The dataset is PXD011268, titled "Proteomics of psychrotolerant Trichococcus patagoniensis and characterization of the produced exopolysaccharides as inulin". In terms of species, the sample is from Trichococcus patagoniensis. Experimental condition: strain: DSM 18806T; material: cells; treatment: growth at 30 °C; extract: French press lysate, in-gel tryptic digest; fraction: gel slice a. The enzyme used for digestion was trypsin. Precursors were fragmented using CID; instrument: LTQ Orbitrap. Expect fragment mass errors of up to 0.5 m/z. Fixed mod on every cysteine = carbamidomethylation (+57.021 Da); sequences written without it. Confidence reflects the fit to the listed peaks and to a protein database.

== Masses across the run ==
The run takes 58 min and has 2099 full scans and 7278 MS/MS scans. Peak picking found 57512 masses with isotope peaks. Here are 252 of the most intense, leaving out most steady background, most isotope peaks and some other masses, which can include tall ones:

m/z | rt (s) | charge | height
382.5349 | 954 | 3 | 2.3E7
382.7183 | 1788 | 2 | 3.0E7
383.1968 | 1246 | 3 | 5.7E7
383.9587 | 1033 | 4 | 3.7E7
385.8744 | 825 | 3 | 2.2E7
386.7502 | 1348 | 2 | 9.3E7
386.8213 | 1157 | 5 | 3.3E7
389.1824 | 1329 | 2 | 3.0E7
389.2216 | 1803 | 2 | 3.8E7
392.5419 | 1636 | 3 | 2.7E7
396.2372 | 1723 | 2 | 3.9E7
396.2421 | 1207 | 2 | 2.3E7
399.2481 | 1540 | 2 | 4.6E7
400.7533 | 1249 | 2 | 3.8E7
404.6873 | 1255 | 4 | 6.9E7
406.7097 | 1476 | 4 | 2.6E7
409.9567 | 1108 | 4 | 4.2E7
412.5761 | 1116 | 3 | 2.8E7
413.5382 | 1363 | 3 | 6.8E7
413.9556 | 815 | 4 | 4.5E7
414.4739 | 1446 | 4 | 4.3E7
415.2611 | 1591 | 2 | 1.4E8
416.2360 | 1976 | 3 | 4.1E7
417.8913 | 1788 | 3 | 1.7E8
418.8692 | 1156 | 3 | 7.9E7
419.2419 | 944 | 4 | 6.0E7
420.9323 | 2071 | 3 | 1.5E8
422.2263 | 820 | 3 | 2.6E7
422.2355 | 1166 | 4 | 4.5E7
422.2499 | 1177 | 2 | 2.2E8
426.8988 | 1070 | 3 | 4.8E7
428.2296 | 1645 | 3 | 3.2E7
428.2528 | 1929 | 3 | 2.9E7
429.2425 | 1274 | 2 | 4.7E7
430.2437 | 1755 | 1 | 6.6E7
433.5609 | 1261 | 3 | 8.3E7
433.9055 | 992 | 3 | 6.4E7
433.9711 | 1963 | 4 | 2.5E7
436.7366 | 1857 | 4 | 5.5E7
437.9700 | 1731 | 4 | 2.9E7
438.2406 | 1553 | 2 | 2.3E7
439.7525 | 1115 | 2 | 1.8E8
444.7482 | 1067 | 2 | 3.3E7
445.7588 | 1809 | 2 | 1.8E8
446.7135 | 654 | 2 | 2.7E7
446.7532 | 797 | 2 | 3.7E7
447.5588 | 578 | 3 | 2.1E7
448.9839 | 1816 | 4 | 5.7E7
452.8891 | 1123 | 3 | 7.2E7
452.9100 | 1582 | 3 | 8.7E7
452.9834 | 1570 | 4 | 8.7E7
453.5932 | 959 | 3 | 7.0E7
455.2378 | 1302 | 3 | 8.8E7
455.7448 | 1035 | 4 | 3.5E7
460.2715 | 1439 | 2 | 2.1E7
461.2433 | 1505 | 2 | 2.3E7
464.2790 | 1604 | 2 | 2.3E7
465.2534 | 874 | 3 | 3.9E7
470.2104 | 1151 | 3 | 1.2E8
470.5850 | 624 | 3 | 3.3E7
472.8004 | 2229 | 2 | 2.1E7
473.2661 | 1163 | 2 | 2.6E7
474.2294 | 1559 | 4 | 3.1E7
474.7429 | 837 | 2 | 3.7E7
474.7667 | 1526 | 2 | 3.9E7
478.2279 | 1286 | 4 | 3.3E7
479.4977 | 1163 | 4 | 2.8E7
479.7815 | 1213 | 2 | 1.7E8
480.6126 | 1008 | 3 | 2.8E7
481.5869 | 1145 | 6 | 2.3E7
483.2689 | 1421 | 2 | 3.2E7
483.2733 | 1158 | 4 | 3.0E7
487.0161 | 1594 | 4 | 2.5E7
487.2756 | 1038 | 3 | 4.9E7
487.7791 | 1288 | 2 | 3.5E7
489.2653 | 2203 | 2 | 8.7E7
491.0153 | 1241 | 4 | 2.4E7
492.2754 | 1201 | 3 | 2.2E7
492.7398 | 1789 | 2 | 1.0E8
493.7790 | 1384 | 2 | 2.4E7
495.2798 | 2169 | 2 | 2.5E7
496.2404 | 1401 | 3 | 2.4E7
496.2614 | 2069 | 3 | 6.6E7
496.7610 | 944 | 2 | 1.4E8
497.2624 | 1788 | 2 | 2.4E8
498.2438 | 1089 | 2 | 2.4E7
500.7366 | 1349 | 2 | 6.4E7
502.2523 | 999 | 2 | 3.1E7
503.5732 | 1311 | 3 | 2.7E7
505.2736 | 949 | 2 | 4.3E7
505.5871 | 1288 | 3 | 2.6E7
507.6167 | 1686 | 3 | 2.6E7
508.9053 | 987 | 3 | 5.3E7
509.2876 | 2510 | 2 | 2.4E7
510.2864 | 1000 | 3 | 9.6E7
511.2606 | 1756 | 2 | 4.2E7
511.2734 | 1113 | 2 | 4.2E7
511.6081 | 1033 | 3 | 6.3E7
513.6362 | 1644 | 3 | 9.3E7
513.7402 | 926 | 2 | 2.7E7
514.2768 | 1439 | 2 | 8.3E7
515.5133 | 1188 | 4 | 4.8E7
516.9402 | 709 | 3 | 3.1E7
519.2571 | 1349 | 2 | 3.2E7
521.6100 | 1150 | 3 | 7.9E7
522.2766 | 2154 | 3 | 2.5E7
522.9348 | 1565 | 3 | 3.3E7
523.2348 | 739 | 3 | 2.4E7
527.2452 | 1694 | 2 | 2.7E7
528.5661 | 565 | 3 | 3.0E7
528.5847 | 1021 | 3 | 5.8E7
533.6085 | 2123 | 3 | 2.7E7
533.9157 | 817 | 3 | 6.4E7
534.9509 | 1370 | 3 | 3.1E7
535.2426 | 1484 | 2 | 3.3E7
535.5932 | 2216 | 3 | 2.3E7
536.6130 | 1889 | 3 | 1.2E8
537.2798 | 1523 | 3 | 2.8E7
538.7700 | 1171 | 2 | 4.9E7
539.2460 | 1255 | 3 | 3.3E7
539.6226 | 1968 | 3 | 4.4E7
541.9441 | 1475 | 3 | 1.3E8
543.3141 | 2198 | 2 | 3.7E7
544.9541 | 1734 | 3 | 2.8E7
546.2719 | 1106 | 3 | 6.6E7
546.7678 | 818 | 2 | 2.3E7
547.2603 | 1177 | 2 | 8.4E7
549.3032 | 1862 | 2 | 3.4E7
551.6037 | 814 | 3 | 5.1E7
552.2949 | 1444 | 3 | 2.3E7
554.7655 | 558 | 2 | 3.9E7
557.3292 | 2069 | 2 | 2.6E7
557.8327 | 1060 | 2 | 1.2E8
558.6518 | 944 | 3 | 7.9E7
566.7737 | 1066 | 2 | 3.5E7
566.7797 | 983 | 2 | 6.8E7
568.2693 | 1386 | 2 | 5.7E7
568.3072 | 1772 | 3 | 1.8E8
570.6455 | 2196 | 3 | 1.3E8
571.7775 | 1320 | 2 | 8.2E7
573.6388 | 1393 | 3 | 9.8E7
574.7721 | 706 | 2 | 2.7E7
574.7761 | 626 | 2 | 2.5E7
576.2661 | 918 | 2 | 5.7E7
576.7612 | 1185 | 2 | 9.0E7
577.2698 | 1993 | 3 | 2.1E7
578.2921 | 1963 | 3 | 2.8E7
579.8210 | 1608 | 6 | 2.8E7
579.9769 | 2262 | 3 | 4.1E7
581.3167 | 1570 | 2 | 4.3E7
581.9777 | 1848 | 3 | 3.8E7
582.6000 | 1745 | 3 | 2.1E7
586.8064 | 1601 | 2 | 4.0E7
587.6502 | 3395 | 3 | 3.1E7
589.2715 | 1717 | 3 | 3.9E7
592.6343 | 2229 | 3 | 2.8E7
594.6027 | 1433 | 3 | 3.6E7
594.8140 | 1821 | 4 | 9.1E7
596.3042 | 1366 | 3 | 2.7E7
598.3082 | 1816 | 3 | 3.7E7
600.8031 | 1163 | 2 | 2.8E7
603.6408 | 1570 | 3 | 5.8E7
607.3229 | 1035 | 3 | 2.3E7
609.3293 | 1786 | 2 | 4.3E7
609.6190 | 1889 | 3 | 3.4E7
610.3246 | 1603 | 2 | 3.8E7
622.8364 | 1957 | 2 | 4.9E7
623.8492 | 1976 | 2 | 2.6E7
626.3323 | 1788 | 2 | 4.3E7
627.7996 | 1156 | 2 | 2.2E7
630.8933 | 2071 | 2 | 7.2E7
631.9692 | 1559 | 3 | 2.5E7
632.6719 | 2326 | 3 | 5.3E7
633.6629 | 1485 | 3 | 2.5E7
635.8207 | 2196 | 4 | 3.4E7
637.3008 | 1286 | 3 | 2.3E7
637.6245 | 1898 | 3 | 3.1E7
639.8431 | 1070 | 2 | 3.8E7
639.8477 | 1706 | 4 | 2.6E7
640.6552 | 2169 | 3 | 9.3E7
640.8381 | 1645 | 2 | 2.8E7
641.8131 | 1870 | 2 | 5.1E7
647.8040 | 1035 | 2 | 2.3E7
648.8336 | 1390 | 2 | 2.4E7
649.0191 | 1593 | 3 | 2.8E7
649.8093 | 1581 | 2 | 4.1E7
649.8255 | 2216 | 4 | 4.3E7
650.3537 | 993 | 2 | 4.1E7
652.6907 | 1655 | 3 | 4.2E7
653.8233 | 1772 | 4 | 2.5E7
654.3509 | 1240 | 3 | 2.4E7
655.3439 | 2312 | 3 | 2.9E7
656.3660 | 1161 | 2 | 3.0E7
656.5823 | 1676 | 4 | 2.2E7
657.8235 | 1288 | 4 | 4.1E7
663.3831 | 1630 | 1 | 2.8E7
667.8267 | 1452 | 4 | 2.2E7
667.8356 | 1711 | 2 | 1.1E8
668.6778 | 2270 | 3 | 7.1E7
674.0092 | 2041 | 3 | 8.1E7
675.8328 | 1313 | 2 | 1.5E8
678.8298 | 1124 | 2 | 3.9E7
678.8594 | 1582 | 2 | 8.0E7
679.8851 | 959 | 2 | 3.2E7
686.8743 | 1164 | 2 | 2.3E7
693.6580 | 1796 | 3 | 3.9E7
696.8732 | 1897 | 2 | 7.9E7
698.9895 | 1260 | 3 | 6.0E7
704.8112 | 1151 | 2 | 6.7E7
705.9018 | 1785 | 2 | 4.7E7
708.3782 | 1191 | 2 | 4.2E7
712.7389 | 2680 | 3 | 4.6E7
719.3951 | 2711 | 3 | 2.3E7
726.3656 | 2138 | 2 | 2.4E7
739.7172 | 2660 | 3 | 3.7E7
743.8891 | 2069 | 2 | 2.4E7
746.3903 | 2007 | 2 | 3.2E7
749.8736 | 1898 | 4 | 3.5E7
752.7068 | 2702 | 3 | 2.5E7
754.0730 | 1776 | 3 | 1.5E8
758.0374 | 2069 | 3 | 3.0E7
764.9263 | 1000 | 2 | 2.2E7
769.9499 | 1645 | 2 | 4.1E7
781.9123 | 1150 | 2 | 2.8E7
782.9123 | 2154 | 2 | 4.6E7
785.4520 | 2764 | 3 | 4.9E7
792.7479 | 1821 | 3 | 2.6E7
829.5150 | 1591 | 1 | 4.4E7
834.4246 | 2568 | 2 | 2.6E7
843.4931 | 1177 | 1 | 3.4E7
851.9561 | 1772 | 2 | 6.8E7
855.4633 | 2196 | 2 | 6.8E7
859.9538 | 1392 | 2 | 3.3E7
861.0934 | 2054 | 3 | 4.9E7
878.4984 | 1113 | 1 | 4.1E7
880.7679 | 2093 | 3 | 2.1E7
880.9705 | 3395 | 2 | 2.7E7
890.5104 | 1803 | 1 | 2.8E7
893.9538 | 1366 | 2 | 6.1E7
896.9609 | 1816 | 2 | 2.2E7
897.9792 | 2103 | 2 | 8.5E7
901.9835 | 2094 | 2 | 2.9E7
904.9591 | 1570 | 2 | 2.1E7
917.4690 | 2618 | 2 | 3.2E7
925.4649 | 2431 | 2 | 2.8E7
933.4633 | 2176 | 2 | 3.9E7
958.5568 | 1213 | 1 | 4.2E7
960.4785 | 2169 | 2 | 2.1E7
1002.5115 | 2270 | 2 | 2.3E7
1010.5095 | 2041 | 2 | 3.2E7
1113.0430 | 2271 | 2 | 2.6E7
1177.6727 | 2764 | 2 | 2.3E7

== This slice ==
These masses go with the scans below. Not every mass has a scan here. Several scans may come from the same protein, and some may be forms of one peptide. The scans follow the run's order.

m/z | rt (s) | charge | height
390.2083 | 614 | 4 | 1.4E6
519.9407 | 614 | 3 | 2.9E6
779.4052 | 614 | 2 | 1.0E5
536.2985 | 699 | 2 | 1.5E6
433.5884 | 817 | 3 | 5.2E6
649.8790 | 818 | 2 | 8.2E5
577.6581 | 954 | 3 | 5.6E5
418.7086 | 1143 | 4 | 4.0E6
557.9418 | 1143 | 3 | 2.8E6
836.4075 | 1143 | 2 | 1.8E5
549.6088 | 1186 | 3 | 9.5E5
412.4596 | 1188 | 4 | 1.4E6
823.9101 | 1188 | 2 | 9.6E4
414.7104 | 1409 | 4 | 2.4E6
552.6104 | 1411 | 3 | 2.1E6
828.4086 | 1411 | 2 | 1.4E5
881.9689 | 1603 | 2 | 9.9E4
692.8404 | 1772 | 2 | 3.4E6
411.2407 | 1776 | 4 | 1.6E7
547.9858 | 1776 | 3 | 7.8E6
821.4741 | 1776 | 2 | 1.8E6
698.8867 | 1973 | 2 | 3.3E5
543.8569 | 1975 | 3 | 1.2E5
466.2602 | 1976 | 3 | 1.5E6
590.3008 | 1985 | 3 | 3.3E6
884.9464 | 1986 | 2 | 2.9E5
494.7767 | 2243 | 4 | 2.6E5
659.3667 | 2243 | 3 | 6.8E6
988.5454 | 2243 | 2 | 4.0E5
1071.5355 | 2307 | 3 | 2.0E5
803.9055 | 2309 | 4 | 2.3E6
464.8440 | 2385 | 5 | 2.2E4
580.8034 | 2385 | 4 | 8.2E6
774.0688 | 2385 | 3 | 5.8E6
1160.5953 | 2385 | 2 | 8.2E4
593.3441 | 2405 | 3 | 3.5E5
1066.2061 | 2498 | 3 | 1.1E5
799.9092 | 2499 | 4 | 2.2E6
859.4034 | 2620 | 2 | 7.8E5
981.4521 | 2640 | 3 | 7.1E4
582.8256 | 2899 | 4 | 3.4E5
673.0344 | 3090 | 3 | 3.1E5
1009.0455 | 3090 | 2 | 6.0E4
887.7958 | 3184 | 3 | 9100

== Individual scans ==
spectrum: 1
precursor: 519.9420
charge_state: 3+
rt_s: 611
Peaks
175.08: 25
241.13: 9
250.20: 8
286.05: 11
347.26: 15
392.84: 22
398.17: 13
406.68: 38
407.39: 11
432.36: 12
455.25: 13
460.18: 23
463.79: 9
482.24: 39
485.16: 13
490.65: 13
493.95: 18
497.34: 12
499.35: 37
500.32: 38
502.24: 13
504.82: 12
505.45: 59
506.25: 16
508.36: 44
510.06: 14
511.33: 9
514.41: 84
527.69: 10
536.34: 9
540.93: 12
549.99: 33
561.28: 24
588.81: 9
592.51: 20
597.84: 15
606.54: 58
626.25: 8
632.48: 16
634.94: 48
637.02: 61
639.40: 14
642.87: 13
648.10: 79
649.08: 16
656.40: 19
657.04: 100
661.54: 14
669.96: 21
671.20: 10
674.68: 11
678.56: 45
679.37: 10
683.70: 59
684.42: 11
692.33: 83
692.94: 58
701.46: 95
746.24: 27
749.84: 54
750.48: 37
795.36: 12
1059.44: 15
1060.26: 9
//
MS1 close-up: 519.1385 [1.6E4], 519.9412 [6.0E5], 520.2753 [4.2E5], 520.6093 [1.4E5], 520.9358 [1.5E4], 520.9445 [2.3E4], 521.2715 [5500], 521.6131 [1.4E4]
Ion assignments: y1 +R at 175.08, y3 +TA at 347.26, y4 +L at 460.18, y5 +T at 561.28, y6 +A at 632.48, y7 +N at 746.24, y10 +PSE at 1059.44, y12 2+ +GR at 637.02, y13 2+ +E at 701.46, b2 +RE at 286.05, b4 2+ +GR at 250.20, b7 2+ +PSE at 406.68, b8 2+ +N at 463.79, b10 2+ +AT at 549.99, b11 2+ +L at 606.54, b12 2+ +T at 657.04, b13 2+ +A at 692.33, b10-H2O 2+ at 540.93, y9 2+ or b4-NH3 at 482.24, b9 2+ or b4 at 499.35, y10 isotope at 1060.26
Top hit: REGRPSENATLTAR
Posterior probability: 0.99
Source protein: Polyribonucleotide nucleotidyltransferase (pnp, A0A2T5IRH4)

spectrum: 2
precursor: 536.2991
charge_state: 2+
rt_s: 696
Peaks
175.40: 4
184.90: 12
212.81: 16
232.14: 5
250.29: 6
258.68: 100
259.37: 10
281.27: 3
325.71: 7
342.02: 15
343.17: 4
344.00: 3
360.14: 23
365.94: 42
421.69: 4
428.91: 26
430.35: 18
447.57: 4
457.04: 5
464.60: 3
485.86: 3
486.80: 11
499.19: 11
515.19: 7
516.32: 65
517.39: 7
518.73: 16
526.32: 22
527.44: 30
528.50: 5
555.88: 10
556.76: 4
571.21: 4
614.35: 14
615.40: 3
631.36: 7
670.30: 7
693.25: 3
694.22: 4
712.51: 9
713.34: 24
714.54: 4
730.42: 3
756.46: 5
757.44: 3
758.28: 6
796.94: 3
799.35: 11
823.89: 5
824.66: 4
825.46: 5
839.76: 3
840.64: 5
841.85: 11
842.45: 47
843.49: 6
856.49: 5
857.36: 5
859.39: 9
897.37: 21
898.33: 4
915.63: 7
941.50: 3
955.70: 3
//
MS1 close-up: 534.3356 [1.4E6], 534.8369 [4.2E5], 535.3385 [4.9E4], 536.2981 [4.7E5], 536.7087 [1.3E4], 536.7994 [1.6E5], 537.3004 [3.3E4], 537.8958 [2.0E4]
Ion assignments: y2 +GR at 232.14, y3 +Q at 360.14, y4 +R at 516.32, y4 2+ at 258.68, y5 +D at 631.36, y6 +V at 730.42, y6 2+ at 365.94, y7 +E at 859.39, y7 2+ at 430.35, y8 2+ +I at 486.80, b6 at 712.51, b8 +QG at 897.37, y4-NH3 at 499.19, y5-NH3 at 614.35, y6-NH3 at 713.34, b6-H2O at 694.22, a2 at 184.90, b3 or y3-H2O at 342.02, p-H2O 2+ at 527.44, y4 isotope at 517.39, y5-NH3 isotope at 615.40, y6-NH3 isotope at 714.54, b8 isotope at 898.33
Top hit: VIEVDRQGR
Posterior probability: 0.99
Source protein: Polyribonucleotide nucleotidyltransferase (pnp, A0A2T5IRH4)

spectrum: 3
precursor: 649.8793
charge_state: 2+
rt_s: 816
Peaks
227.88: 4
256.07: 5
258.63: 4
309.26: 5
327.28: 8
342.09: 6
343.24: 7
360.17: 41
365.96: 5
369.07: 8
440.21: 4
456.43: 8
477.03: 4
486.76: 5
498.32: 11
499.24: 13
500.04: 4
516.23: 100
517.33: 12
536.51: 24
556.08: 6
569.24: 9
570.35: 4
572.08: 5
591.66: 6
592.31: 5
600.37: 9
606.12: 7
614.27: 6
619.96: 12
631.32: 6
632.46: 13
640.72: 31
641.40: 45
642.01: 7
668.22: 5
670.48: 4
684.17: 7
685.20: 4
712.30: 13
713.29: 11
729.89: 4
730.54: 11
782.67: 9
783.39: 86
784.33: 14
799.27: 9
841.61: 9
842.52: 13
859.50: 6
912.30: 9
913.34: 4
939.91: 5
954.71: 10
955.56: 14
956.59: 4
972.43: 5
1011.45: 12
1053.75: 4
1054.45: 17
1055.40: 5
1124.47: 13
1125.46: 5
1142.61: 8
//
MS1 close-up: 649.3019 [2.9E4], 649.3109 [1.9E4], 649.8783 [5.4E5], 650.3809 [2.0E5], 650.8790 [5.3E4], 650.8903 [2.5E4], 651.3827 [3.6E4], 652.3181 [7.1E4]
Compared with scan 2, this peptide measures about 227.16 Da heavier. The peaks in common include that scan's y3, y4, y5, y7 and y8 2+. Shifted by that mass: that scan's b8 to 1124.47 (b10 here).
Ion assignments: y3 +QGR at 360.17, y4 +R at 516.23, y5 +D at 631.32, y7 +EV at 859.50, y8 +I at 972.43, y8 2+ at 486.76, y9 2+ +V at 536.51, y10 2+ +K at 600.37, b3 +VKV at 327.28, b4 +I at 440.21, b5 +E at 569.24, b7 +VD at 783.39, b10 +RQG at 1124.47, y3-H2O at 342.09, y4-H2O at 498.32, y4-NH3 at 499.24, y5-NH3 at 614.27, y6-H2O at 712.30, y9-NH3 at 1054.45, b3-H2O at 309.26, p-H2O 2+ at 640.72, y4 isotope at 517.33, b5 isotope at 570.35, b7 isotope at 784.33, y9-NH3 isotope at 1055.40, b10 isotope at 1125.46
Top hit: VKVIEVDRQGR
Posterior probability: 0.99
Source protein: Polyribonucleotide nucleotidyltransferase (pnp, A0A2T5IRH4)

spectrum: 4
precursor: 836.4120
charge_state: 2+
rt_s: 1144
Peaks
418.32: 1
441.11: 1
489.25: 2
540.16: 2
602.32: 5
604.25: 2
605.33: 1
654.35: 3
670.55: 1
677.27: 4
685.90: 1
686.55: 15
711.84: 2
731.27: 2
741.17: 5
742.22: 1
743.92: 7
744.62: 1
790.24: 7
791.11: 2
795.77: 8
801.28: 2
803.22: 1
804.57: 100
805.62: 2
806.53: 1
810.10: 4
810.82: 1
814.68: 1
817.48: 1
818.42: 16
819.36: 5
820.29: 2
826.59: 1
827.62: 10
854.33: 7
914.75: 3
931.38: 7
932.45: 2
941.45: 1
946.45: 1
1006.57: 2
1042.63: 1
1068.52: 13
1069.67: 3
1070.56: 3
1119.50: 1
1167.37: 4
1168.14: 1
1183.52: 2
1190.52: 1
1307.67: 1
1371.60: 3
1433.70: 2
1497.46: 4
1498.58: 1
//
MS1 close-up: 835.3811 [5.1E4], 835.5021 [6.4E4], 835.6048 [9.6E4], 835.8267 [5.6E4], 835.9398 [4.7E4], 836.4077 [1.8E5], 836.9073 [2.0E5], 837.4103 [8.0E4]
Ion assignments: y4 at 489.25, y5 +L at 602.32, y7 +SE at 818.42, y8 +I at 931.38, y9 +H at 1068.52, y10 +V at 1167.37, y12 +GM[Oxidation] at 1371.60, y12 2+ at 686.55, y13 2+ +D at 743.92, b7 at 741.17, b8 +I at 854.33, b14 at 1497.46, y7-NH3 at 801.28, y12-H2O 2+ at 677.27, p-H2O 2+ at 827.62, b7 isotope at 742.22, y7 isotope at 819.36, y8 isotope at 932.45, y9 isotope at 1069.67, b14 isotope at 1498.58
Top hit: GKDGM[Oxidation]VHISELANER
Posterior probability: 0.99
Source protein: Polyribonucleotide nucleotidyltransferase (pnp, A0A2T5IRH4)

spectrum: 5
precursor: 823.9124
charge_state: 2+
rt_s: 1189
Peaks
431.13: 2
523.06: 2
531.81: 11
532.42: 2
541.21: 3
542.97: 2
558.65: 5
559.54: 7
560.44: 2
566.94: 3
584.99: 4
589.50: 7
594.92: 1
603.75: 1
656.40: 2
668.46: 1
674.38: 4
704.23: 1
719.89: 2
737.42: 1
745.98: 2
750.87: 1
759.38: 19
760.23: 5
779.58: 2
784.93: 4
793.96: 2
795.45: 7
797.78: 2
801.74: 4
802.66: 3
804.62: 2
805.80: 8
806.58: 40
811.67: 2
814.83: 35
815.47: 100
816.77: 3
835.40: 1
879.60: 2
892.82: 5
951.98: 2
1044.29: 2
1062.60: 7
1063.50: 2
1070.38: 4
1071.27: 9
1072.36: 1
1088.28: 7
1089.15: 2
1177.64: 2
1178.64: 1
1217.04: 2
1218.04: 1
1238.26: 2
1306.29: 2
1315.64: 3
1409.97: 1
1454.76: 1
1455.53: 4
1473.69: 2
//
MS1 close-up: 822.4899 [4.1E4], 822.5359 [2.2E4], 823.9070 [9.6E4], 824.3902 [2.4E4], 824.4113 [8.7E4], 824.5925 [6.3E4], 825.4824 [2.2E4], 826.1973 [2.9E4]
Ion assignments: y4 at 559.54, y5 +D at 674.38, y8 +MEK at 1062.60, y8 2+ at 531.81, y9 2+ +D at 589.50, y4-H2O at 541.21, b9-H2O at 1070.38, b9-NH3 at 1071.27, p-H2O 2+ at 814.83, y4 isotope at 560.44, y8 isotope at 1063.50, b9-NH3 isotope at 1072.36
Top hit: QIVEDMEKDEVRR
Posterior probability: 0.99
Source protein: Polyribonucleotide nucleotidyltransferase (pnp, A0A2T5IRH4)

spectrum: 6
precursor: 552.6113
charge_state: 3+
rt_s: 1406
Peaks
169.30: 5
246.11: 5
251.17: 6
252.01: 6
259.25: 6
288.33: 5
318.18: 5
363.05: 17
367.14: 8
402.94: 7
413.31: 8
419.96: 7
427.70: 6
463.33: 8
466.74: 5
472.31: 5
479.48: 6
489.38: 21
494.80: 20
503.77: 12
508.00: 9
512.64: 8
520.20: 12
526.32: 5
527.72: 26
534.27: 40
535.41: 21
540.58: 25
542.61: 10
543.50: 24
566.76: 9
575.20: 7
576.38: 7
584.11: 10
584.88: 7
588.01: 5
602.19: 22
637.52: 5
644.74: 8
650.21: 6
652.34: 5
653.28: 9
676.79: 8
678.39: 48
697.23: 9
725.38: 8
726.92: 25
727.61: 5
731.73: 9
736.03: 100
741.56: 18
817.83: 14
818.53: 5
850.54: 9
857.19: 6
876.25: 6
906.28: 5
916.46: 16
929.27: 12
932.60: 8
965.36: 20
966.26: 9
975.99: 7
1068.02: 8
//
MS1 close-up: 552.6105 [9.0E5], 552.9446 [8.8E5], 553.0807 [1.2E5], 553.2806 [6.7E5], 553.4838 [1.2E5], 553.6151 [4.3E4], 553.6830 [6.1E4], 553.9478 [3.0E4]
Against scan 4, the neutral mass is about 16.00 Da lighter. The peaks in common include that scan's y5 and y7. Moved by the same mass, divided by the ion's charge: scan 4's b7 to 725.38, y12 2+ to 678.39, y13 2+ to 736.03.
Ion assignments: y5 at 602.19, y7 +SE at 818.53, y11 2+ at 650.21, y12 2+ +G at 678.39, y13 2+ +D at 736.03, b7 at 725.38, b8 2+ +I at 419.96, b9 2+ +S at 463.33, b14 2+ at 741.56, b14 3+ at 494.80, y13-H2O 2+ at 726.92, b2-NH3 at 169.30, y4 or b5 at 489.38, b10 2+ or y14-H2O 3+ at 527.72
Top hit: GKDGMVHISELANER
Posterior probability: 0.99
Source protein: Polyribonucleotide nucleotidyltransferase (pnp, A0A2T5IRH4)

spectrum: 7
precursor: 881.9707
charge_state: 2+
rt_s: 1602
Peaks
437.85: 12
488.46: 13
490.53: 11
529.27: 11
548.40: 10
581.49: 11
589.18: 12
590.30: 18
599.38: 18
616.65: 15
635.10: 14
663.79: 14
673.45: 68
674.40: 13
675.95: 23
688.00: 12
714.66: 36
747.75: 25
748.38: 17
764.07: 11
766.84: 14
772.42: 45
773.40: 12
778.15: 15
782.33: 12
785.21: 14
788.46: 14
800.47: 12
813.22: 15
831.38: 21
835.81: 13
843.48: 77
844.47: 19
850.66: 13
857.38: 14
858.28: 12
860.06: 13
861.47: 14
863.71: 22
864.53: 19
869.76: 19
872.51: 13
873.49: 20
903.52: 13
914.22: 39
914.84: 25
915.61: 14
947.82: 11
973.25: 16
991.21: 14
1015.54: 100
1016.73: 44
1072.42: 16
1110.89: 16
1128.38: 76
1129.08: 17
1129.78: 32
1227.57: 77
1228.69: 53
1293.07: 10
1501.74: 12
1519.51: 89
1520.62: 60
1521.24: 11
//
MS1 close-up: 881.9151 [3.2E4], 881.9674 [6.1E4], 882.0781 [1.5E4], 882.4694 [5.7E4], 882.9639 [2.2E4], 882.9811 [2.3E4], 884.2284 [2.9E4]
Ion assignments: y4 at 529.27, y6 +GS at 673.45, y7 +V at 772.42, y8 +A at 843.48, y9 +A at 914.22, y10 +T at 1015.54, y11 +L at 1128.38, y12 +V at 1227.57, y14 2+ +TV at 714.66, b6 at 635.10, b7 +L at 748.38, y5-NH3 at 599.38, b8-H2O at 831.38, b11-H2O at 1072.42, b15-H2O at 1501.74, y6 isotope at 674.40, y7 isotope at 773.40, y8 isotope at 844.47, y10 isotope at 1016.73, y12 isotope at 1228.69
Top hit: YGDTVVLTAAVGSREPK
Posterior probability: 0.99
Source protein: Polyribonucleotide nucleotidyltransferase (pnp, A0A2T5IRH4)

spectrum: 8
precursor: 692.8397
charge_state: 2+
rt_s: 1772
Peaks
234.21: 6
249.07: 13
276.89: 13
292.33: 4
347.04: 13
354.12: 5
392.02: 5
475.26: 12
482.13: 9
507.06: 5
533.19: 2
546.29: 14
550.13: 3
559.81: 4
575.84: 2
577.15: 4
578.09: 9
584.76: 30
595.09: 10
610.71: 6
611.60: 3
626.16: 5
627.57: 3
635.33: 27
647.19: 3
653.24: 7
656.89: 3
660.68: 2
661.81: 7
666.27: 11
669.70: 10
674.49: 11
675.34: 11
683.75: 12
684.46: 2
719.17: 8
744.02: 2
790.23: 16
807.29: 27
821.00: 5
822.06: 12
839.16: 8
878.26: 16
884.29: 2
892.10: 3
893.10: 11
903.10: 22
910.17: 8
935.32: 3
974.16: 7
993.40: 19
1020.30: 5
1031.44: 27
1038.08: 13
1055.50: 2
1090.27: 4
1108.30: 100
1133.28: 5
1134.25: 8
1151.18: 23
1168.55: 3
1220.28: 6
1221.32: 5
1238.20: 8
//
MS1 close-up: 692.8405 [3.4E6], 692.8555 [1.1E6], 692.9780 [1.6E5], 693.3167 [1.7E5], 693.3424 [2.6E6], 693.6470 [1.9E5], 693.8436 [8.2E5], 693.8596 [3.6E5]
Ion assignments: y3 +ISK at 347.04, y4 +Q at 475.26, y5 +A at 546.29, y7 +NF at 807.29, y8 +A at 878.26, y9 +D at 993.40, y10 +D at 1108.30, b2 +YL at 276.89, b3 +D at 392.02, b4 +D at 507.06, b5 +A at 578.09, b7 +NF at 839.16, b8 +A at 910.17, b9 +Q at 1038.08, b10 +I at 1151.18, b11 +S at 1238.20, y7-NH3 at 790.23, y10-H2O at 1090.27, b7-NH3 at 822.06, b8-H2O at 892.10, b8-NH3 at 893.10, b9-H2O at 1020.30, b10-H2O at 1133.28, b10-NH3 at 1134.25, b11-H2O at 1220.28, a2 at 249.07, a5 at 550.13, p-H2O 2+ at 683.75
Top hit: YLDDANFAQISK
Posterior probability: 0.99
Source protein: Polyribonucleotide nucleotidyltransferase (pnp, A0A2T5IRH4)

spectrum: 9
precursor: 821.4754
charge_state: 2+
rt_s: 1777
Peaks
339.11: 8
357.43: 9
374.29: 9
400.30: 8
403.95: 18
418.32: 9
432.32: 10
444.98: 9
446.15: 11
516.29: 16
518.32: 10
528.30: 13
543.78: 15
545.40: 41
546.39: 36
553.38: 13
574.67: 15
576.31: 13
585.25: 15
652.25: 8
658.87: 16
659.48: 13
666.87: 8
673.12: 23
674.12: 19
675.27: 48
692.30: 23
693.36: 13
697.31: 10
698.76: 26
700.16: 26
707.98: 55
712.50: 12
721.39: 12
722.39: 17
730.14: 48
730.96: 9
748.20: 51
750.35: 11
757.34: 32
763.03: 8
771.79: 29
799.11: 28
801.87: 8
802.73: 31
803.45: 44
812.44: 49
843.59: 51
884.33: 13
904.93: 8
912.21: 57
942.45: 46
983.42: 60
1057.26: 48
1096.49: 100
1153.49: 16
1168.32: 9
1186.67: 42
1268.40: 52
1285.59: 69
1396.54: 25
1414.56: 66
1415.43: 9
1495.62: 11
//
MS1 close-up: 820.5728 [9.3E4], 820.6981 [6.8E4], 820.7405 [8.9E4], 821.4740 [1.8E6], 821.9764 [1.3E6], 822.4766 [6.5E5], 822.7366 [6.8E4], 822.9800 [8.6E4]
Ion assignments: y3 +KVK at 374.29, y6 +IGD at 659.48, y7 +A at 730.14, y8 +L at 843.59, y9 +V at 942.45, y10 +D at 1057.26, y11 +E at 1186.67, y12 +V at 1285.59, y13 +E at 1414.56, y13 2+ at 707.98, y14 2+ +K at 771.79, b5 at 585.25, b6 +D at 700.16, b7 +V at 799.11, b7 2+ at 400.30, b8 +L at 912.21, b9 +A at 983.42, b10 +I at 1096.49, b11 +G at 1153.49, b12 +D at 1268.40, b13 +K at 1396.54, b14 +V at 1495.62, b14 2+ at 748.20, y14-H2O 2+ at 763.03, b3-H2O at 339.11, a8 at 884.33, b13 2+ or y13-H2O 2+ at 698.76, p-H2O 2+ at 812.44, y7 isotope at 730.96, y13 isotope at 1415.43
Top hit: VKEVEDVLAIGDKVK
Posterior probability: 0.99
Source protein: Polyribonucleotide nucleotidyltransferase (pnp, A0A2T5IRH4)

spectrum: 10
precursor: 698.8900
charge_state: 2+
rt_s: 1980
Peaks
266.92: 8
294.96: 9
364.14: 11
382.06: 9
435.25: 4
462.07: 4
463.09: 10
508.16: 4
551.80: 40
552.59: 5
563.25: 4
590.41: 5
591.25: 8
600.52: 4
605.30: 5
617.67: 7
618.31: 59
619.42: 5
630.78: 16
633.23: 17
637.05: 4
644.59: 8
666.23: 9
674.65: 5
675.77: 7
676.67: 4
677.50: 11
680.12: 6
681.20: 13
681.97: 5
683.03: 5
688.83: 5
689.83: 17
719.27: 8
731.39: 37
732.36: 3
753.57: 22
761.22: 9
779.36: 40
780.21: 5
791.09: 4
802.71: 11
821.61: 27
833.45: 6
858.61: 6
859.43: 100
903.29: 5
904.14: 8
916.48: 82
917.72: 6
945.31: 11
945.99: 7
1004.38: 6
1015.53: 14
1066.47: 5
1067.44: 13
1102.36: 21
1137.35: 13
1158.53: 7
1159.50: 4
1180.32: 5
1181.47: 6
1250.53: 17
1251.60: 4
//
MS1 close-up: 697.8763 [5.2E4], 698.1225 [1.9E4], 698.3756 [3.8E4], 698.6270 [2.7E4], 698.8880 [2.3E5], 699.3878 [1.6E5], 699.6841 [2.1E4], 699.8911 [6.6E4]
Ion assignments: y6 at 618.31, y7 +I at 731.39, y8 +K at 859.43, y9 +G at 916.48, y10 +V at 1015.53, y11 2+ +S at 551.80, y12 2+ +Y at 633.23, b2 +MY at 294.96, b3 +S at 382.06, b6 +VGK at 666.23, b7 +I at 779.36, b11 at 1137.35, b12 +I at 1250.53, b3-H2O at 364.14, b4-H2O at 463.09, b7-H2O at 761.22, a2 at 266.92, p-H2O 2+ at 689.83, y6 isotope at 619.42, y7 isotope at 732.36, b7 isotope at 780.21, b12 isotope at 1251.60
Top hit: MYSVGKIPGGFIK
Posterior probability: 0.99
Source protein: Polyribonucleotide nucleotidyltransferase (pnp, A0A2T5IRH4)

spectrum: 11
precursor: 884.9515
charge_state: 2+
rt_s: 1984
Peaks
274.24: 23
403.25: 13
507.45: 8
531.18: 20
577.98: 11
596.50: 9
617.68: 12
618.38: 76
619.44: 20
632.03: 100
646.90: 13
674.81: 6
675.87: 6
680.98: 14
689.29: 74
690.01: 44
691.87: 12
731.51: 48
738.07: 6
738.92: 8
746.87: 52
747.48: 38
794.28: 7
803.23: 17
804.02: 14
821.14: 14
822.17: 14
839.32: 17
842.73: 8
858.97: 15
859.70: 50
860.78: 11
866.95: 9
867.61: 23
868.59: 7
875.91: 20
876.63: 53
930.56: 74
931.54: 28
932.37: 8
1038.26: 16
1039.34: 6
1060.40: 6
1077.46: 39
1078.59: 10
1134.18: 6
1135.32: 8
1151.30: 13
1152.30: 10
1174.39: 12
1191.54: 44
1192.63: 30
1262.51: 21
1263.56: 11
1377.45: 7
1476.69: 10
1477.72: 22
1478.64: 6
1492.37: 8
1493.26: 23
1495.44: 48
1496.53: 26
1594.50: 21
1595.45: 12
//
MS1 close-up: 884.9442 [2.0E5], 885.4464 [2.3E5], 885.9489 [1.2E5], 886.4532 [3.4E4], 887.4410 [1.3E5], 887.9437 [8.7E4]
Relative to scan 8, this peptide measures about 384.22 Da heavier. Shared peaks include that scan's b5, b7, b9 and b10. Moved by the same mass: scan 8's y3 to 731.51 (y6 here), y4 to 859.70 (y7 here), y5 to 930.56 (y8 here), y7 to 1191.54 (y10 here), y8 to 1262.51 (y11 here).
Ion assignments: y2 +VR at 274.24, y3 +E at 403.25, y4 +K at 531.18, y5 +S at 618.38, y6 +I at 731.51, y7 +Q at 859.70, y8 +A at 930.56, y9 +F at 1077.46, y10 +N at 1191.54, y10 2+ at 596.50, y11 +A at 1262.51, y11 2+ at 632.03, y12 +D at 1377.45, y12 2+ at 689.29, y13 2+ +D at 746.87, y14 2+ +L at 803.23, b5 at 577.98, b7 +NF at 839.32, b9 +AQ at 1038.26, b10 +I at 1151.30, b13 +SKE at 1495.44, b14 +V at 1594.50, y9-NH3 at 1060.40, y14-H2O 2+ at 794.28, b7-H2O at 821.14, b7-NH3 at 822.17, b13-H2O at 1477.72, p-H2O 2+ at 875.91, y5 isotope at 619.44, y7 isotope at 860.78, y8 isotope at 931.54, b9 isotope at 1039.34, y9 isotope at 1078.59, b10 isotope at 1152.30, y10 isotope at 1192.63, y11 isotope at 1263.56, b13 isotope at 1496.53, b14 isotope at 1595.45
Top hit: YLDDANFAQISKEVR
Posterior probability: 0.99
Source protein: Polyribonucleotide nucleotidyltransferase (pnp, A0A2T5IRH4)

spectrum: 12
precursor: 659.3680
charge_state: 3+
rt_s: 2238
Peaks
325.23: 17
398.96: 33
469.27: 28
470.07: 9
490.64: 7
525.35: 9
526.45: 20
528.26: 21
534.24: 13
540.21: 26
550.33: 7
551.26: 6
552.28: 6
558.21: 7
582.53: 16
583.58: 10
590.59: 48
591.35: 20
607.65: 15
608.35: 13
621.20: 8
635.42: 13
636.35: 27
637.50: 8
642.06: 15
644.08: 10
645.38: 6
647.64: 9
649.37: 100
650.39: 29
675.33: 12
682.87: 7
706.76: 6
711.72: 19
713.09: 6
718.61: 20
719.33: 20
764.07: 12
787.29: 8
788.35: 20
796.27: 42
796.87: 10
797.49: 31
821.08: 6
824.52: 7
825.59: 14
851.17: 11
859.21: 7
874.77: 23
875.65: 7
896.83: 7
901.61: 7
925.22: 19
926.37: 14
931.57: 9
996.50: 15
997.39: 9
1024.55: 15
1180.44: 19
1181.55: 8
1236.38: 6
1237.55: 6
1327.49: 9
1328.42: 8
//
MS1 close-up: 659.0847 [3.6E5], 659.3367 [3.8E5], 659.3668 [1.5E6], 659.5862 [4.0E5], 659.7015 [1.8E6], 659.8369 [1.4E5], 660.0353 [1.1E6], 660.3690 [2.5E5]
Ion assignments: y4 at 552.28, y5 +P at 649.37, y5 2+ at 325.23, y6 +F at 796.27, y6 2+ at 398.96, y7 +E at 925.22, y8 +A at 996.50, y12 2+ at 718.61, y15 2+ +KQV at 896.83, b5 at 540.21, b9 2+ at 490.64, b10 2+ +A at 526.45, b11 +E at 1180.44, b11 2+ at 590.59, b12 +F at 1327.49, b13 2+ +P at 713.09, b16 2+ +YTI at 901.61, y4-H2O at 534.24, b6-NH3 at 636.35, b6-NH3 isotope at 637.50, y5 isotope at 650.39, y7 isotope at 926.37, y8 isotope at 997.39, b11 isotope at 1181.55, b12 isotope at 1328.42
Top hit: ALKQVIPTEAEFPYTIR
Posterior probability: 0.99
Source protein: Polyribonucleotide nucleotidyltransferase (pnp, A0A2T5IRH4)

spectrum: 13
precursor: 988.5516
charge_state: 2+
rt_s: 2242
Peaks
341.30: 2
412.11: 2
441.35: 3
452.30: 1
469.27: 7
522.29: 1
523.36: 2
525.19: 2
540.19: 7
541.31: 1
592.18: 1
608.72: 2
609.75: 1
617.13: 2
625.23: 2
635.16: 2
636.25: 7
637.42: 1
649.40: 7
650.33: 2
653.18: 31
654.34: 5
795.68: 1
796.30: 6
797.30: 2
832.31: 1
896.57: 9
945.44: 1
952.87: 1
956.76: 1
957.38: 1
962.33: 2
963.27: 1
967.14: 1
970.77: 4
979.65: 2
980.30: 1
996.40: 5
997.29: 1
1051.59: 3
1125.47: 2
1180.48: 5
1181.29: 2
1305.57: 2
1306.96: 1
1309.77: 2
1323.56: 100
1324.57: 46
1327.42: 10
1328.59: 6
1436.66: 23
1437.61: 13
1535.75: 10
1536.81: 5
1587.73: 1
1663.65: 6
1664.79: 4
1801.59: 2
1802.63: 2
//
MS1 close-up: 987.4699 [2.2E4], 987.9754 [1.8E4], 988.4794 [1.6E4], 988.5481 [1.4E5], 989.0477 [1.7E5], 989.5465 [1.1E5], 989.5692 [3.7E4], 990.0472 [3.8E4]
The same neutral mass as scan 12, in a different charge state and at about the same time. The peaks in common include scan 12's b5, b11, b12, y5, y6, y8 and y15 2+.
Ion assignments: y5 at 649.40, y6 +F at 796.30, y8 +AE at 996.40, y11 +PTE at 1323.56, y12 +I at 1436.66, y13 +V at 1535.75, y14 +Q at 1663.65, y15 2+ +K at 896.57, b4 at 441.35, b5 +V at 540.19, b6 +I at 653.18, b10 at 1051.59, b11 +E at 1180.48, b12 +F at 1327.42, b14 +PY at 1587.73, b6-NH3 at 636.25, b9-H2O at 962.33, b5 isotope at 541.31, b6-NH3 isotope at 637.42, y5 isotope at 650.33, b6 isotope at 654.34, y6 isotope at 797.30, b9-H2O isotope at 963.27, y8 isotope at 997.29, b11 isotope at 1181.29, y11 isotope at 1324.57, b12 isotope at 1328.59, y12 isotope at 1437.61, y13 isotope at 1536.81, y14 isotope at 1664.79
Top hit: ALKQVIPTEAEFPYTIR
Posterior probability: 0.99
Source protein: Polyribonucleotide nucleotidyltransferase (pnp, A0A2T5IRH4)

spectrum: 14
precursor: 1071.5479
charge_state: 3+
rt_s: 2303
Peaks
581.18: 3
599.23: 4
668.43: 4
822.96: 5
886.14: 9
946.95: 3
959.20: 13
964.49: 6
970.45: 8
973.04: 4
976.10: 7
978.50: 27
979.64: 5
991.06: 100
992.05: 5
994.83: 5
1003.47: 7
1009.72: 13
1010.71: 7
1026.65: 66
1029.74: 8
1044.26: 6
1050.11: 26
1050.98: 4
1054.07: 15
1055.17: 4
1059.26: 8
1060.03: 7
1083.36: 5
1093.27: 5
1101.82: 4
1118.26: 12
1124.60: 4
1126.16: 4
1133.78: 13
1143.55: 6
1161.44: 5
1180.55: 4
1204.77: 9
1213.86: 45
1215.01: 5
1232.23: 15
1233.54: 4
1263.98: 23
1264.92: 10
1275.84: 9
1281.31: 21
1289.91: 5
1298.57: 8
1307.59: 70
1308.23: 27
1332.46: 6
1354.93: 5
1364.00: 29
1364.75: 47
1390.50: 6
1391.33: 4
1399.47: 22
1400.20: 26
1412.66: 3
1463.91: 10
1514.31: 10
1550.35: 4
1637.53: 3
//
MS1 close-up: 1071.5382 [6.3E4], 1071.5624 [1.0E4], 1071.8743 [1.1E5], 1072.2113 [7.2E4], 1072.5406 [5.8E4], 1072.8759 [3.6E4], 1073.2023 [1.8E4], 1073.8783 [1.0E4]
Ion assignments: y9 at 978.50, y16 2+ at 886.14, y18 2+ +PL at 991.06, y19 2+ +A at 1026.65, y20 2+ +L at 1083.36, y21 2+ +T at 1133.78, y22 2+ +C at 1213.86, y23 2+ +T at 1263.98, y24 2+ +S at 1307.59, y25 2+ +L at 1364.00, y26 2+ +A at 1400.20, y27 2+ +Q at 1463.91, y28 2+ +T at 1514.31, b6 at 599.23, b11 at 1161.44, b21 2+ at 1118.26, b7-H2O at 668.43, b11-H2O at 1143.55, y9 isotope at 979.64
Top hit: GQTQALSTCTLAPLGEHQIIDGLGM[Oxidation]VDSKR
Posterior probability: 0.99
Source protein: Polyribonucleotide nucleotidyltransferase (pnp, A0A2T5IRH4)

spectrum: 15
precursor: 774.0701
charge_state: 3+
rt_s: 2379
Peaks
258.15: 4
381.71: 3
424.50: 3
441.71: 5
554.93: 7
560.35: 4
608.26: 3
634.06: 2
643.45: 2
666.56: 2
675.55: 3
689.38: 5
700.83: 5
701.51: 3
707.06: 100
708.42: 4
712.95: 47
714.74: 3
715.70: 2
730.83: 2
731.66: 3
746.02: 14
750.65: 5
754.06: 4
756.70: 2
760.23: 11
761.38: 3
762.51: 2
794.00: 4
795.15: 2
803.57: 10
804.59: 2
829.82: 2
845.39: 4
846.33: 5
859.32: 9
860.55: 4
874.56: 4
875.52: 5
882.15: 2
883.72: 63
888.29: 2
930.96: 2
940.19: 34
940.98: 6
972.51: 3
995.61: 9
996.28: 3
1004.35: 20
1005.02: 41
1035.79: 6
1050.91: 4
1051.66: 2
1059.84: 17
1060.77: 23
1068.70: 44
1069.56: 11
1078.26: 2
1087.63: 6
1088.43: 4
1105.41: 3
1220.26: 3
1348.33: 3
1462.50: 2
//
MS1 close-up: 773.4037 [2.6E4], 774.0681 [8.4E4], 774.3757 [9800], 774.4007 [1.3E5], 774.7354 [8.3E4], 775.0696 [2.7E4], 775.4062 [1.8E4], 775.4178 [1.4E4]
Ion assignments: y5 at 560.35, y6 +E at 689.38, y7 +A at 760.23, y8 +V at 859.32, y9 +I at 972.51, y11 2+ +DK at 608.26, y13 2+ +FQ at 746.02, y14 2+ +D at 803.57, y15 2+ +C at 883.72, y16 2+ +L at 940.19, y17 2+ +E at 1004.35, y18 2+ +Q at 1068.70, y18 3+ at 712.95, b9 at 1105.41, b10 +D at 1220.26, b11 +K at 1348.33, b19 2+ at 1087.63, y17-H2O 2+ at 995.61, y18-NH3 2+ or y18-H2O 2+ at 1059.84, y7 isotope at 761.38
Top hit: AIQELCDFQDKIVAEVGKEK
Posterior probability: 0.99
Source protein: Polyribonucleotide nucleotidyltransferase (pnp, A0A2T5IRH4)

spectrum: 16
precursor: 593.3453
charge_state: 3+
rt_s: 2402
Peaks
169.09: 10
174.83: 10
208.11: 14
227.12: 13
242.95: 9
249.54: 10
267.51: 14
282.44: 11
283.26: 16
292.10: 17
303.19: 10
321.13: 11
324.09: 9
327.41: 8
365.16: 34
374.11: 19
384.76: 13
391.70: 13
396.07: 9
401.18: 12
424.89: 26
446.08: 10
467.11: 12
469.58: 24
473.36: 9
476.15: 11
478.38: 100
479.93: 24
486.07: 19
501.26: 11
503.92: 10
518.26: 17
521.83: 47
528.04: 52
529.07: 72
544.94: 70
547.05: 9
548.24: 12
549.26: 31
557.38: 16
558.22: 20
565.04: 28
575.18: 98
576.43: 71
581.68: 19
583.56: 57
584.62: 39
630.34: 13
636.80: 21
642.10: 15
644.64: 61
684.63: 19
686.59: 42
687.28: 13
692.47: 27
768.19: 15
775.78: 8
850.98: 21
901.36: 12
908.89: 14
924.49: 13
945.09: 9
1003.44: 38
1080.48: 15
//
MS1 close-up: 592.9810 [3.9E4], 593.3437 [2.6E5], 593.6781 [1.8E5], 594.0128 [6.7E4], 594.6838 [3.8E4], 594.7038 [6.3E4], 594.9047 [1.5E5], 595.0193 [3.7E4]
Ion assignments: y10 2+ at 528.04, y14 2+ at 775.78
Top hit: IDEIRPLASEVGLLPR
Posterior probability: 0.90
Source protein: Polyribonucleotide nucleotidyltransferase (pnp, A0A2T5IRH4)

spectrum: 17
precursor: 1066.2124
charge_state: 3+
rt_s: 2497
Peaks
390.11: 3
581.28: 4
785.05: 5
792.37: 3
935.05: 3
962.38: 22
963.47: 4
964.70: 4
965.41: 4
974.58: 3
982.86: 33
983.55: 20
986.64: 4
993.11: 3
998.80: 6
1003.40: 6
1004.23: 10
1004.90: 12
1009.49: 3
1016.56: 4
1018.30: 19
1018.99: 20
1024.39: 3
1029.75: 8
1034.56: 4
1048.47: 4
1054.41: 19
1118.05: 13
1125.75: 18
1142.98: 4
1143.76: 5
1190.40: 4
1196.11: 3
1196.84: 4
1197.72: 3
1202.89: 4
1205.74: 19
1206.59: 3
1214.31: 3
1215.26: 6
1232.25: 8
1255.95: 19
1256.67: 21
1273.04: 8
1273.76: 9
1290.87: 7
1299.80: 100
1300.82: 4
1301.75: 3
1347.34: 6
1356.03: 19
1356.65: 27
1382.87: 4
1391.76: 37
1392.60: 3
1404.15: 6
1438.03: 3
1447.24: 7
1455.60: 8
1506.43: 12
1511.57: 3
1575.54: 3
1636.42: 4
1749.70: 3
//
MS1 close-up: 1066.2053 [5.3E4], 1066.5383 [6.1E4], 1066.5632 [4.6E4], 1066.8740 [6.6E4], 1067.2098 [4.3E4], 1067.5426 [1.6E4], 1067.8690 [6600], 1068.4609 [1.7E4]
Relative to scan 14, the neutral mass is about 16.01 Da lighter. Recurring here: scan 14's b21 2+. Moved by the same mass, divided by the ion's charge: that scan's y9 to 962.38, y18 2+ to 982.86, y19 2+ to 1018.99, y21 2+ to 1125.75, y22 2+ to 1205.74.
Ion assignments: y3 +SKR at 390.11, y7 at 792.37, y9 +GL at 962.38, y14 2+ at 785.05, y18 2+ at 982.86, y19 2+ +A at 1018.99, y21 2+ +TL at 1125.75, y22 2+ +C at 1205.74, y23 2+ +T at 1255.95, y24 2+ +S at 1299.80, y25 2+ +L at 1356.65, y26 2+ +A at 1391.76, y28 2+ +TQ at 1506.43, y28 3+ at 1004.90, b10 at 1048.47, b19 2+ at 1004.23, b21 2+ +ID at 1118.05, b27 2+ at 1404.15, y9 isotope at 963.47
Top hit: GQTQALSTCTLAPLGEHQIIDGLGMVDSKR
Posterior probability: 0.99
Source protein: Polyribonucleotide nucleotidyltransferase (pnp, A0A2T5IRH4)

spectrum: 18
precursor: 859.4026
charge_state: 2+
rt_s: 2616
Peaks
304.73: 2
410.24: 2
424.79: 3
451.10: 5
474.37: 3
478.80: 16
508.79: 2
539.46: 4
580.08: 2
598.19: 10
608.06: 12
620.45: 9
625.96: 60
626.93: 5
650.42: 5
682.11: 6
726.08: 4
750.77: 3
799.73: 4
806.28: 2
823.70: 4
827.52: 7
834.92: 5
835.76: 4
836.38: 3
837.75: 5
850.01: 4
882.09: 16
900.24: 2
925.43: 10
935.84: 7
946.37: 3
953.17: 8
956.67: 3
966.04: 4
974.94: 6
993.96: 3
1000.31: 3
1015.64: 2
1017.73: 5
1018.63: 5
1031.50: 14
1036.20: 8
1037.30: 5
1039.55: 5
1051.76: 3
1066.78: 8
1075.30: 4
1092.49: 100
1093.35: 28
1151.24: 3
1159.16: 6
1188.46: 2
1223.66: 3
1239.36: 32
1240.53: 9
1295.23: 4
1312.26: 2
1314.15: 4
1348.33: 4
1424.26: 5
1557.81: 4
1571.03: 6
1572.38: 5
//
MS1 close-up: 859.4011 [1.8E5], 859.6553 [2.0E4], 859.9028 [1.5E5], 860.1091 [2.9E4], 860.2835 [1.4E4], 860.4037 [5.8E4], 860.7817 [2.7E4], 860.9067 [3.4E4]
Ion assignments: y5 at 682.11, y7 +TV at 882.09, y9 +PL at 1092.49, y10 +F at 1239.36, y10 2+ at 620.45, b4 at 478.80, b5 +F at 625.96, b9 at 1036.20, y9-NH3 at 1075.30, b5-H2O at 608.06, b11-H2O at 1295.23, b12-H2O at 1424.26, a5 at 598.19, b5 isotope at 626.93, b9 isotope at 1037.30, y9 isotope at 1093.35, y10 isotope at 1240.53
Top hit: DTDFFPLTVNYEEK
Posterior probability: 0.90
Source protein: Polyribonucleotide nucleotidyltransferase (pnp, A0A2T5IRH4)

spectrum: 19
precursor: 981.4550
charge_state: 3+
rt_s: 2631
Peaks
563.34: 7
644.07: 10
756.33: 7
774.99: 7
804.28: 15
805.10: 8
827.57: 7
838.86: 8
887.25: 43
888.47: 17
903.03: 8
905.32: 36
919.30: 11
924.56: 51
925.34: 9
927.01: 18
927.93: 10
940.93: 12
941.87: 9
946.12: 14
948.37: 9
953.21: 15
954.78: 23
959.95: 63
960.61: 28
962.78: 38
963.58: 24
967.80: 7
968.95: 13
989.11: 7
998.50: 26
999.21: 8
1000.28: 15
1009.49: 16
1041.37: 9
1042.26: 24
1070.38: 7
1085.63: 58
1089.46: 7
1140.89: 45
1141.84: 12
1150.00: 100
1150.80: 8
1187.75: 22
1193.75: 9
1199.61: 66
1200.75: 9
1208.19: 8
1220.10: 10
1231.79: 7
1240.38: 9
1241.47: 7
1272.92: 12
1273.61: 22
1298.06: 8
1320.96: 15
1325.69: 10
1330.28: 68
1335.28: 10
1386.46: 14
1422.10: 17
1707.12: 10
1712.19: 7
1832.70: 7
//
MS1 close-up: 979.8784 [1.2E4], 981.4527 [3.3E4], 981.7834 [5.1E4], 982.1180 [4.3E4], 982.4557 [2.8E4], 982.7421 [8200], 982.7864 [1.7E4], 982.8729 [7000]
Ion assignments: y17 2+ at 962.78, y18 2+ +A at 998.50, y20 2+ +SS at 1085.63, y21 2+ +E at 1150.00, y22 2+ +V at 1199.61, y23 2+ +M[Oxidation] at 1272.92, y24 3+ +N at 887.25, y25 2+ +I at 1386.46, y26 2+ +A at 1422.10, b11 at 1089.46, b20 2+ at 1070.38, b7-NH3 at 756.33, y19 2+ or b19 2+ at 1042.26, y24 2+ or b25 2+ at 1330.28
Top hit: VAINM[Oxidation]VESSAAMVNEEDM[Dioxidation]LGALMFGHK
Posterior probability: 0.15
Lower-ranked matches: VAINM[Oxidation]VESSAAM[Dioxidation]VNEEDMLGALMFGHK (0.15); VAINM[Oxidation]VESSAAMVNEEDMLGALM[Dioxidation]FGHK (0.05)
Source protein: Polyribonucleotide nucleotidyltransferase (pnp, A0A2T5IRH4), if the peptide is right

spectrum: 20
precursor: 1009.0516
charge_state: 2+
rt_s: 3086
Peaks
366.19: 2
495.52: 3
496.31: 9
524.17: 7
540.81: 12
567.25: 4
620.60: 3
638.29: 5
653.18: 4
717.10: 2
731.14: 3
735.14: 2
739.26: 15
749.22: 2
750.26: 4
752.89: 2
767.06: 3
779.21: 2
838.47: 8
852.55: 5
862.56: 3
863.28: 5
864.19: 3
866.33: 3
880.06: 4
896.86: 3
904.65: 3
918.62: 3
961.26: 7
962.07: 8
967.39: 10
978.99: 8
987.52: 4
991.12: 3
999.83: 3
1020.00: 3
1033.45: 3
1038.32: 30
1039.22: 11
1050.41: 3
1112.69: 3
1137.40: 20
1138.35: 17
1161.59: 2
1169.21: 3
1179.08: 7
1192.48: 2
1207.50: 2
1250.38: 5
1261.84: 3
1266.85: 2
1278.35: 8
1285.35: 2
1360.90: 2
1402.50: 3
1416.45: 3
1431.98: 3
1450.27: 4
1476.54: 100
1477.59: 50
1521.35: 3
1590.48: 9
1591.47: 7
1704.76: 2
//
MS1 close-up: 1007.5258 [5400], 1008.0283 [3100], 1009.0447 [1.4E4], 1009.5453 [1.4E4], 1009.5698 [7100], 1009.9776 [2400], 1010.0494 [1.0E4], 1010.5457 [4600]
Ion assignments: y4 at 496.31, y5 +A at 567.25, y7 +TA at 739.26, y8 +V at 838.47, y9 +E at 967.39, y10 +A at 1038.32, y11 +V at 1137.40, y14 +PEL at 1476.54, y15 +N at 1590.48, b10 at 1050.41, b5-NH3 at 524.17, b7-H2O at 749.22, b7-NH3 at 750.26, b8-H2O at 862.56, b8-NH3 at 863.28, b10-NH3 at 1033.45, b11-H2O at 1161.59, b8-NH3 isotope at 864.19, y10 isotope at 1039.22, y11 isotope at 1138.35, y14 isotope at 1477.59, y15 isotope at 1591.47
Top hit: LLSLNPELVAEVTAAYGEK
Posterior probability: 0.99
Source protein: Polyribonucleotide nucleotidyltransferase (pnp, A0A2T5IRH4)

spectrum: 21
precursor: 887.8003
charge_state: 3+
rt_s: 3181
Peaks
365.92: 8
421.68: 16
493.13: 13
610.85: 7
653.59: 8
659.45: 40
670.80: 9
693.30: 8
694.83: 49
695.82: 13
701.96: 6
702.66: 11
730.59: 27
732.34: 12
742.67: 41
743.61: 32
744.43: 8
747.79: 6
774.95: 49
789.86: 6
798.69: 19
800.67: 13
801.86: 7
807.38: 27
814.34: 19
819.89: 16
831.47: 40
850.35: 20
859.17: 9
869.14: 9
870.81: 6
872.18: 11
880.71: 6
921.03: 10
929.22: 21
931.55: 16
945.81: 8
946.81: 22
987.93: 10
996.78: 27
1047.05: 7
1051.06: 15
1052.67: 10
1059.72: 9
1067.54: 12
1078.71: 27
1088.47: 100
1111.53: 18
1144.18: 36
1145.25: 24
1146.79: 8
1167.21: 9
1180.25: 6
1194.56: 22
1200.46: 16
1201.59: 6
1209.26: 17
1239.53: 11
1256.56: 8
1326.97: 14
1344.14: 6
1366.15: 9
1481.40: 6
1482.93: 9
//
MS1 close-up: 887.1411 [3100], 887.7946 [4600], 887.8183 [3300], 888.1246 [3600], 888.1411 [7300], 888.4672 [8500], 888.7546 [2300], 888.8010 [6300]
Ion assignments: y6 at 693.30, y10 2+ at 610.85, y12 2+ +AP at 694.83, y13 2+ +A at 730.59, y17 2+ at 931.55, y18 2+ +L at 987.93, y19 2+ +E at 1052.67, y20 2+ +A at 1088.47, y21 2+ +L at 1144.18, y16-H2O 2+ at 872.18, y11 2+ or y18 3+ at 659.45
Top hit: MEILAELTSTIAAPREELSQYAPK
Posterior probability: 0.99
Source protein: Polyribonucleotide nucleotidyltransferase (pnp, A0A2T5IRH4)

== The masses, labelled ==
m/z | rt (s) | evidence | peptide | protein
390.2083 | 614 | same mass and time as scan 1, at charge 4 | REGRPSENATLTAR | pnp
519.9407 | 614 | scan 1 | REGRPSENATLTAR | pnp
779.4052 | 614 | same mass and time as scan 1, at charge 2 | REGRPSENATLTAR | pnp
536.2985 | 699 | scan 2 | VIEVDRQGR | pnp
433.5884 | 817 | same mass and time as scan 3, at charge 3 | VKVIEVDRQGR | pnp
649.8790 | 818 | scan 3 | VKVIEVDRQGR | pnp
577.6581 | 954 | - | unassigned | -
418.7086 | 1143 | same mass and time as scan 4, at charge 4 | GKDGM[Oxidation]VHISELANER | pnp
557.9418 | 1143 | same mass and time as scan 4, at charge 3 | GKDGM[Oxidation]VHISELANER | pnp
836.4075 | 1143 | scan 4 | GKDGM[Oxidation]VHISELANER | pnp
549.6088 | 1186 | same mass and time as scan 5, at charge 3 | QIVEDMEKDEVRR | pnp
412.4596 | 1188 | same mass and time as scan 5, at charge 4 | QIVEDMEKDEVRR | pnp
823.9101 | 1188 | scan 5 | QIVEDMEKDEVRR | pnp
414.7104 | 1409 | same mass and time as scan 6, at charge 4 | GKDGMVHISELANER | pnp
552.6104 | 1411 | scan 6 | GKDGMVHISELANER | pnp
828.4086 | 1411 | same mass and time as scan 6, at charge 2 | GKDGMVHISELANER | pnp
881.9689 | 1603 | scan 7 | YGDTVVLTAAVGSREPK | pnp
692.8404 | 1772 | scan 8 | YLDDANFAQISK | pnp
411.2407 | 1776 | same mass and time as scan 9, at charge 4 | VKEVEDVLAIGDKVK | pnp
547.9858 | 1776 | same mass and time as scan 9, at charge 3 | VKEVEDVLAIGDKVK | pnp
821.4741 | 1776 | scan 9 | VKEVEDVLAIGDKVK | pnp
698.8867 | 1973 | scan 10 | MYSVGKIPGGFIK | pnp
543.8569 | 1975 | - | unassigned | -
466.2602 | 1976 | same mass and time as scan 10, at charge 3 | MYSVGKIPGGFIK | pnp
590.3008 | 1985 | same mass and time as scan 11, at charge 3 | YLDDANFAQISKEVR | pnp
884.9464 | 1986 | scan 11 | YLDDANFAQISKEVR | pnp
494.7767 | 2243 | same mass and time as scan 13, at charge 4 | ALKQVIPTEAEFPYTIR | pnp
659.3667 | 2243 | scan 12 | ALKQVIPTEAEFPYTIR | pnp
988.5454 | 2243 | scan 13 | ALKQVIPTEAEFPYTIR | pnp
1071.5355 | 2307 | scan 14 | GQTQALSTCTLAPLGEHQIIDGLGM[Oxidation]VDSKR | pnp
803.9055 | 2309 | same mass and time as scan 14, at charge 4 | GQTQALSTCTLAPLGEHQIIDGLGM[Oxidation]VDSKR | pnp
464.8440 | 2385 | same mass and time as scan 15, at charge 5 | AIQELCDFQDKIVAEVGKEK | pnp
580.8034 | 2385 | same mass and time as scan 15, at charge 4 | AIQELCDFQDKIVAEVGKEK | pnp
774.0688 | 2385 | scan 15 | AIQELCDFQDKIVAEVGKEK | pnp
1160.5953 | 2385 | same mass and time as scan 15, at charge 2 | AIQELCDFQDKIVAEVGKEK | pnp
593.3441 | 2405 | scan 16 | IDEIRPLASEVGLLPR | pnp
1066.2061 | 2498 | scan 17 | GQTQALSTCTLAPLGEHQIIDGLGMVDSKR | pnp
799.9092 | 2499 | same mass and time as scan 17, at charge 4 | GQTQALSTCTLAPLGEHQIIDGLGMVDSKR | pnp
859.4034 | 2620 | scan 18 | DTDFFPLTVNYEEK | pnp
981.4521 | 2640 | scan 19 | VAINM[Oxidation]VESSAAMVNEEDM[Dioxidation]LGALMFGHK (only a guess) | pnp, if the peptide is right
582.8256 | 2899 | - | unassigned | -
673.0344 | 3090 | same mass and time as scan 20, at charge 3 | LLSLNPELVAEVTAAYGEK | pnp
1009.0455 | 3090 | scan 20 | LLSLNPELVAEVTAAYGEK | pnp
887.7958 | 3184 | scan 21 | MEILAELTSTIAAPREELSQYAPK | pnp

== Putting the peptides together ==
- Scans 1, 2, 3, 4, 5, 6, 7, 8, 9, 10, 11, 12, 13, 14, 15, 16, 17, 18, 20 and 21: 17 peptides of Polyribonucleotide nucleotidyltransferase (pnp, A0A2T5IRH4). These scans cover residues 35-92, 210-229, 234-252, 284-311, 325-340, 350-379, 414-430, 535-558 and 648-688 of its 702 residues. Scan 19 may belong here too.